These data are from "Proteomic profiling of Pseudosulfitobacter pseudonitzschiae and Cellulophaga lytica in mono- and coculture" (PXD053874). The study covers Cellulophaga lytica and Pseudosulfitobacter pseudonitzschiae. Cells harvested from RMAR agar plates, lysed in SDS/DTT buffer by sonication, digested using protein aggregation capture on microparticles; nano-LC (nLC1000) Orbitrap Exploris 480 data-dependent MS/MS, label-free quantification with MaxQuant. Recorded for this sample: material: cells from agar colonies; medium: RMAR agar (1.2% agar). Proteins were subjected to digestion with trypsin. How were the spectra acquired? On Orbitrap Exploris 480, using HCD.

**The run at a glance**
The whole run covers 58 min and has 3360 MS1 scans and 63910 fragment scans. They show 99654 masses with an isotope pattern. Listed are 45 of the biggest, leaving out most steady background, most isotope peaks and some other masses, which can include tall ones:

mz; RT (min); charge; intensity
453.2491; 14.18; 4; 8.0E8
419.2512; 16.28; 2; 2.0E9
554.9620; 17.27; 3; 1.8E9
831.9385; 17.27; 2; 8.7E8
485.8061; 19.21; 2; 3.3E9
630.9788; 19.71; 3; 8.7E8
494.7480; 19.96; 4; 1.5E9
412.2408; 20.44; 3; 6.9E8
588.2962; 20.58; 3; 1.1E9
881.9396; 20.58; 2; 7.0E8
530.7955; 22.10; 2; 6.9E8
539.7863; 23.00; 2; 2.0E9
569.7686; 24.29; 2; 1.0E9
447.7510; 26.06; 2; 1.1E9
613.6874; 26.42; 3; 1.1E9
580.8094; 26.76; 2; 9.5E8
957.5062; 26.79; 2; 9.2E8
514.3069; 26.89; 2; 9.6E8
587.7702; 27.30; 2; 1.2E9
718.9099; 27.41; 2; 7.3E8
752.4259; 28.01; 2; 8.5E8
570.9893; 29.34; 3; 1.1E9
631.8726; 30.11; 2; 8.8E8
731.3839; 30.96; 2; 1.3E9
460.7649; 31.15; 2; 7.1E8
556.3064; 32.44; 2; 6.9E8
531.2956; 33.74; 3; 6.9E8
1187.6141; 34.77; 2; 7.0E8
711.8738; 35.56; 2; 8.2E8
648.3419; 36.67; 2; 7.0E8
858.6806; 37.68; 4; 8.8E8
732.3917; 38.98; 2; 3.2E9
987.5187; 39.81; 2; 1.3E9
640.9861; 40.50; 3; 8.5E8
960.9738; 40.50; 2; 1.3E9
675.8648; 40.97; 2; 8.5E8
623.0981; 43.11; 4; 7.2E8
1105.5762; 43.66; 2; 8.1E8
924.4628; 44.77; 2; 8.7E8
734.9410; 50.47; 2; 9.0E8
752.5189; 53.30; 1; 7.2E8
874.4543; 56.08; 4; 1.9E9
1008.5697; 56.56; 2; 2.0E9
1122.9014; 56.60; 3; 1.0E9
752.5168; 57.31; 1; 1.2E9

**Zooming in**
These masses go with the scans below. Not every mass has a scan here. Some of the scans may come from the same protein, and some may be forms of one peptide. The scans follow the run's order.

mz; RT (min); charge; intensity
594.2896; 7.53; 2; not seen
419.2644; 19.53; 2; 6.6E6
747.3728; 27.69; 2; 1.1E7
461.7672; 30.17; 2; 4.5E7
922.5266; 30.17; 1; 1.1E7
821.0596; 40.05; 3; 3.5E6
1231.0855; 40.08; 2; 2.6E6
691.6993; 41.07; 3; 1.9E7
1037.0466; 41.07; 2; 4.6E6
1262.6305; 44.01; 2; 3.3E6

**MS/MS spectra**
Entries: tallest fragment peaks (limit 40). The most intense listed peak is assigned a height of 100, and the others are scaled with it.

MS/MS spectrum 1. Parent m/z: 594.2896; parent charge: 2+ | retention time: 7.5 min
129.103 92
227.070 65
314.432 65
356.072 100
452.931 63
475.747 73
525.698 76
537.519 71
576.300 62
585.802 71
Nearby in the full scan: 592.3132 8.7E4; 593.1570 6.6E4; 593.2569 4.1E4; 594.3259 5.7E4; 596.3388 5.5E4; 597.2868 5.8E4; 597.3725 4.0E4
Peaks accounted for: none made
ID: no confident match

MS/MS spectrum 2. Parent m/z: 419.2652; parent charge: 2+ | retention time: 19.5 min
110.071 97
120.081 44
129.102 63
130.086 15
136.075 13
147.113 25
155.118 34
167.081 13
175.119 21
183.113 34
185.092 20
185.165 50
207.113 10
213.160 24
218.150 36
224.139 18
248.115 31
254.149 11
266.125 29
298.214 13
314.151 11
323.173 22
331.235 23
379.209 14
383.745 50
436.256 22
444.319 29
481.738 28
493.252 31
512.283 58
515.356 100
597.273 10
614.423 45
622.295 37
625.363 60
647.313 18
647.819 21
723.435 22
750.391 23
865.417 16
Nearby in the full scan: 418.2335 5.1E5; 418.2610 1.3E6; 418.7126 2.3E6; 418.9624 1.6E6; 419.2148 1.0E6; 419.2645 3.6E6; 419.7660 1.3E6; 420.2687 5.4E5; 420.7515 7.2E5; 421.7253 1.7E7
Peaks accounted for: {"y1 +K": 147.113, "y5": 512.283, "y6 +I": 625.363, "b2 +IV": 213.160, "y1-H2O": 129.102, "y1-NH3": 130.086, "a2": 185.165}
ID: IVIPNGPK
Posterior probability: 0.65
Other contenders: none
Protein: Glycoside hydrolase family 43 (Celly_0437, F0R9F0), if the peptide is right
Looks chimeric with: IGAHPSFPDKENFGR/4 at m/z 418.71, with y1 175.119, b4 379.209, y4 493.252, y5 622.295, y6 750.391, y7 865.417

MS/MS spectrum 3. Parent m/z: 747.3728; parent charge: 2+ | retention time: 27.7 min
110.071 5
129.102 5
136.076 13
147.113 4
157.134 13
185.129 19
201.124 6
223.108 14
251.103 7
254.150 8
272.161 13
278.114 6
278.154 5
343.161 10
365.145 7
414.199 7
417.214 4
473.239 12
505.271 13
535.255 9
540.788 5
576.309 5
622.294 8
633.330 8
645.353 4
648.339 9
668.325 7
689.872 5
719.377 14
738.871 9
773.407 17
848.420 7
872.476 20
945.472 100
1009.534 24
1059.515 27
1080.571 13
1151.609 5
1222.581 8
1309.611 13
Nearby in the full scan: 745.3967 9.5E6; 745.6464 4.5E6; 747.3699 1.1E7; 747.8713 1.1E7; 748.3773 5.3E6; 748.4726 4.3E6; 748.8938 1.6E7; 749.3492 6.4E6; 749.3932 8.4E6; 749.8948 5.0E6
Peaks accounted for: {"y1 +K": 147.113, "y2 +M": 278.154, "y4 +QE": 535.255, "y5 +L": 648.339, "y6 +A": 719.377, "y7 +E": 848.420, "y8 +P": 945.472, "y8++": 473.239, "y9 +N": 1059.515, "y10 +Y": 1222.581, "y11 +S": 1309.611, "b2 +LA": 185.129, "b3 +S": 272.161, "y1-H2O": 129.102, "b3-H2O": 254.150, "b4-H2O": 417.214, "a2": 157.134, "int SY-CO": 223.108, "int SY": 251.103, "int YN": 278.114, "int SYN": 365.145, "int PEALQE": 668.325, "imm(Y)": 136.076}
ID: LASYNPEALQEMK
Posterior probability: 0.99
Other contenders: none
Protein: Enoyl-CoA hydratase/isomerase (Celly_1210, F0RG72)

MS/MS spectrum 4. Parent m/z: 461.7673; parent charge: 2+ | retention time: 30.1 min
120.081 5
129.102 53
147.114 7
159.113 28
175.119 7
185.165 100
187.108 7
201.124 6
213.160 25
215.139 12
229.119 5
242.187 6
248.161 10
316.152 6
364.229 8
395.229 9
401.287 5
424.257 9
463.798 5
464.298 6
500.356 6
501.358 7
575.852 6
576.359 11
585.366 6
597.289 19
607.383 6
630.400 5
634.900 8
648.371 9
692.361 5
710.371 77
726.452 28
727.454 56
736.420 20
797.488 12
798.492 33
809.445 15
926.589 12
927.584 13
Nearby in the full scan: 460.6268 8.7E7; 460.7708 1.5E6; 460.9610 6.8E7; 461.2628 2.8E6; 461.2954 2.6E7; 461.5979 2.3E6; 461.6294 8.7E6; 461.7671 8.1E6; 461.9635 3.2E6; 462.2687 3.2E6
Peaks accounted for: {"y1 +K": 147.114, "y2 +T": 248.161, "y3 +F": 395.229, "y5 +SD": 597.289, "y6 +L": 710.371, "y7 +V": 809.445, "b2 +LV": 213.160, "y1-H2O": 129.102, "y6-H2O": 692.361, "a2": 185.165, "int LS": 201.124, "int LSD": 316.152, "imm(F)": 120.081}
ID: LVLSDFTK
Posterior probability: 0.99
Other contenders: none
Protein: Enoyl-CoA hydratase/isomerase (Celly_1210, F0RG72)
Looks chimeric with: LVEIKAPEVILR/3 at m/z 460.63, with y1 175.119, y3 401.287, y4 500.356, y6 726.452, y7 797.488

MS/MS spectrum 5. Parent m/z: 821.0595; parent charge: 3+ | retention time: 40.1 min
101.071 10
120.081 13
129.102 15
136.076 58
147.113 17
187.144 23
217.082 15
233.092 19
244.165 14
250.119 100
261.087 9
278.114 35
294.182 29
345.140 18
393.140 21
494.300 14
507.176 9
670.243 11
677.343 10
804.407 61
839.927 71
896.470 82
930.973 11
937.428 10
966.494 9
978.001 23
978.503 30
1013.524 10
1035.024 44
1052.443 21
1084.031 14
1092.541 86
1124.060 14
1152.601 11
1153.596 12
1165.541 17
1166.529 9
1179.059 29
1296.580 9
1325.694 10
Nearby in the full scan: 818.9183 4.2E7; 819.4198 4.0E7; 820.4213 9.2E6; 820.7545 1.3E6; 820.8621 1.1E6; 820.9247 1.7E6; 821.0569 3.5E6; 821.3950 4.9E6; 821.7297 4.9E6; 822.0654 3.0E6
Peaks accounted for: {"y1 +K": 147.113, "y2 +F": 294.182, "y4 +SL": 494.300, "y8": 1013.524, "y13++": 804.407, "y14++ +A": 839.927, "y15++ +L": 896.470, "y16++ +Y": 978.001, "y17++ +N": 1035.024, "y18++ +D": 1092.541, "b2 +NY": 278.114, "b3 +D": 393.140, "b5 +NY": 670.243, "y1-H2O": 129.102, "y18-NH3++": 1084.031, "y19-NH3++": 1165.541, "b2-NH3": 261.087, "a2": 250.119, "imm(F)": 120.081, "imm(Y)": 136.076, "y16++ isotope": 978.503}
ID: NYDNYLAPRPEDNELYSLFK
Posterior probability: 0.99
Other contenders: none
Protein: Glycoside hydrolase family 43 (Celly_0437, F0R9F0)

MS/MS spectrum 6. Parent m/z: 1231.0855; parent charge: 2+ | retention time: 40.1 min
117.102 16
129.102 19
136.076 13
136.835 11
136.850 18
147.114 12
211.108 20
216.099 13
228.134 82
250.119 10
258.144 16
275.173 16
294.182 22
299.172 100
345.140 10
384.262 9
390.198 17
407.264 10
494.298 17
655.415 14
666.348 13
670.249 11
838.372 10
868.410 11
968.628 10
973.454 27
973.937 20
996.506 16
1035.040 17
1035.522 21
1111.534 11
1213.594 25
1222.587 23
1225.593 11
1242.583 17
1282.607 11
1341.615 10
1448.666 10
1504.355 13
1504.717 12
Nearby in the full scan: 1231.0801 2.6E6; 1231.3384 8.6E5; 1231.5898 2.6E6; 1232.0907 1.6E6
The same neutral mass as scan 5, in a different charge state and at about the same time. Recurring here: scan 5's b5, y1, y2 and y4.
Peaks accounted for: {"y1 +K": 147.114, "y2 +F": 294.182, "y3 +L": 407.264, "y4 +S": 494.298, "b5": 670.249, "b12": 1448.666, "y1-H2O": 129.102, "y8-NH3": 996.506, "y9-NH3": 1111.534, "a2": 250.119, "precursor-NH3++": 1222.587, "imm(Y)": 136.076}
ID: NYDNYLAPRPEDNELYSLFK
Posterior probability: 0.90
Other contenders: none
Protein: Glycoside hydrolase family 43 (Celly_0437, F0R9F0)

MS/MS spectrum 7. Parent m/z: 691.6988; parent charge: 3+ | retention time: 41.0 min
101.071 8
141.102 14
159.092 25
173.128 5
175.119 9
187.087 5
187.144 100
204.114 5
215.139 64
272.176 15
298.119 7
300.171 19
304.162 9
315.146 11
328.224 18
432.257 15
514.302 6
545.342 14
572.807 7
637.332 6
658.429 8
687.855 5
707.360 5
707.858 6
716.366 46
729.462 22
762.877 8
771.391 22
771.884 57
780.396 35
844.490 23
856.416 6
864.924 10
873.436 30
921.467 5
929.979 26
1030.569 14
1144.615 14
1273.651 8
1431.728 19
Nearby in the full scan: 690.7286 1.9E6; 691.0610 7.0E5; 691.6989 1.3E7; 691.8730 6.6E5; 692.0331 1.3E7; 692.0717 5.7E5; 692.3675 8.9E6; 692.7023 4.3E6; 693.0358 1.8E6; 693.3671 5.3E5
Peaks accounted for: {"y1 +R": 175.119, "y2 +E": 304.162, "y3 +K": 432.257, "y4 +L": 545.342, "y5 +L": 658.429, "y6 +A": 729.462, "y7 +D": 844.490, "y8 +W": 1030.569, "y9 +N": 1144.615, "y9++": 572.807, "y10 +E": 1273.651, "y10++": 637.332, "y11++ +T": 687.855, "y12 +G": 1431.728, "y12++": 716.366, "y13++ +Q": 780.396, "y14++ +W": 873.436, "y15++ +L": 929.979, "b2 +TI": 215.139, "b3 +L": 328.224, "b4 +W": 514.302, "y12-H2O++": 707.360, "y12-NH3++": 707.858, "y13-H2O++": 771.391, "y13-NH3++": 771.884, "y14-NH3++": 864.924, "y15-NH3++": 921.467, "a2": 187.144, "int LW-CO": 272.176, "int LW": 300.171, "int WQ": 315.146, "imm(Q)": 101.071, "imm(W)": 159.092}
ID: TILWQGTENWDALLKER
Posterior probability: 0.99
Other contenders: none
Protein: Enoyl-CoA hydratase/isomerase (Celly_1210, F0RG72)

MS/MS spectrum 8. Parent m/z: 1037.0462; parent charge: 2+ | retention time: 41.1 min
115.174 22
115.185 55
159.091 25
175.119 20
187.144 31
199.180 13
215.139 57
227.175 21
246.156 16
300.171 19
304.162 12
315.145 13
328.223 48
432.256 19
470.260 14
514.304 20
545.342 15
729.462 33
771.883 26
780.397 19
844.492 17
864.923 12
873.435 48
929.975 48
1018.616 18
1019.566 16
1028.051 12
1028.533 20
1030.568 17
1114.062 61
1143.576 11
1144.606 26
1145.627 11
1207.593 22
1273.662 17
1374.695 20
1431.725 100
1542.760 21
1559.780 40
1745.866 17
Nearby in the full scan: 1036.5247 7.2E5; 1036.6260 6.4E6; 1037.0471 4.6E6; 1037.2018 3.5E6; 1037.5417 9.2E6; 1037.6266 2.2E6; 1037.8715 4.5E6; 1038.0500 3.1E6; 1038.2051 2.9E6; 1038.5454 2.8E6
Same neutral mass as scan 7, in a different charge state and at about the same time. Recurring here: scan 7's y7, y8, y9, y10, y12, y13++, y14++ and y15++.
Peaks accounted for: {"y1 +R": 175.119, "y2 +E": 304.162, "y3 +K": 432.256, "y4 +L": 545.342, "y6 +AL": 729.462, "y7 +D": 844.492, "y8 +W": 1030.568, "y9 +N": 1144.606, "y10 +E": 1273.662, "y11 +T": 1374.695, "y12 +G": 1431.725, "y13 +Q": 1559.780, "y13++": 780.397, "y14 +W": 1745.866, "y14++": 873.435, "y15++ +L": 929.975, "b2 +TI": 215.139, "b3 +L": 328.223, "b4 +W": 514.304, "y13-NH3": 1542.760, "y13-NH3++": 771.883, "y14-NH3++": 864.923, "a2": 187.144, "precursor-NH3++": 1028.533, "int IL-CO": 199.180, "int IL": 227.175, "int LW": 300.171, "int WQ": 315.145, "imm(W)": 159.091}
ID: TILWQGTENWDALLKER
Posterior probability: 0.99
Other contenders: none
Protein: Enoyl-CoA hydratase/isomerase (Celly_1210, F0RG72)

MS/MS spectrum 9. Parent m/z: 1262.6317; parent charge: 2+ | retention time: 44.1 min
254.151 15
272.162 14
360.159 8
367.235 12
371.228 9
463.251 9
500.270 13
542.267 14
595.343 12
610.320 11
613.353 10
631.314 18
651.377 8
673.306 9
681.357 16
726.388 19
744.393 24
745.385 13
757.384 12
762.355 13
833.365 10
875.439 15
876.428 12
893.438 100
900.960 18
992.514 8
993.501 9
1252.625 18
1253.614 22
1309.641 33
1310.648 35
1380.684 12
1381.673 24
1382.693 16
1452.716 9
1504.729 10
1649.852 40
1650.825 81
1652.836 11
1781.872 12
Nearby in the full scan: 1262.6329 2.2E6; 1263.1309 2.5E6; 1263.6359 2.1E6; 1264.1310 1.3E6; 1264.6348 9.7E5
Peaks accounted for: {"y4": 463.251, "y5 +F": 610.320, "y6 +A": 681.357, "y8 +PD": 893.438, "y9 +V": 992.514, "y11 +PY": 1252.625, "y12 +G": 1309.641, "y13 +A": 1380.684, "b3 +IAS": 272.162, "b6 +IVE": 613.353, "b7 +M": 744.393, "b8 +M": 875.439, "b3-H2O": 254.151, "b4-H2O": 367.235, "b6-H2O": 595.343, "b7-H2O": 726.388, "precursor-H2O++": 1253.614, "int VEM": 360.159, "int ASIV": 371.228, "y12 isotope": 1310.648}
ID: IASIVEMMPTAAGPYVPDAFTNTK
Posterior probability: 0.99
Other contenders: none
Protein: Glycoside hydrolase family 43 (Celly_0437, F0R9F0)

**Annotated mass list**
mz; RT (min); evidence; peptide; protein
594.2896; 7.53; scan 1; unassigned; -
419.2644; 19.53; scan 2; IVIPNGPK (uncertain); Glycoside hydrolase family 43 (F0R9F0), if the peptide is right
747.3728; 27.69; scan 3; LASYNPEALQEMK; Enoyl-CoA hydratase/isomerase (F0RG72)
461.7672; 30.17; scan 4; LVLSDFTK; Enoyl-CoA hydratase/isomerase (F0RG72)
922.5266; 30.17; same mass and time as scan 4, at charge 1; LVLSDFTK; Enoyl-CoA hydratase/isomerase (F0RG72)
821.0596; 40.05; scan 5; NYDNYLAPRPEDNELYSLFK; Glycoside hydrolase family 43 (F0R9F0)
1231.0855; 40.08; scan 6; NYDNYLAPRPEDNELYSLFK; Glycoside hydrolase family 43 (F0R9F0)
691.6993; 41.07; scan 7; TILWQGTENWDALLKER; Enoyl-CoA hydratase/isomerase (F0RG72)
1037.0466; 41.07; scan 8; TILWQGTENWDALLKER; Enoyl-CoA hydratase/isomerase (F0RG72)
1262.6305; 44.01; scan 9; IASIVEMMPTAAGPYVPDAFTNTK; Glycoside hydrolase family 43 (F0R9F0)

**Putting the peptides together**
- Scans 3, 4, 7 and 8: 3 peptides of Enoyl-CoA hydratase/isomerase (Celly_1210, F0RG72). These scans cover residues 204-233 and 240-247 of its 255 residues.
- Scans 5, 6 and 9: 2 peptides of Glycoside hydrolase family 43 (Celly_0437, F0R9F0). These scans cover residues 45-64 and 315-338 of its 415 residues. Scan 2 may belong here too.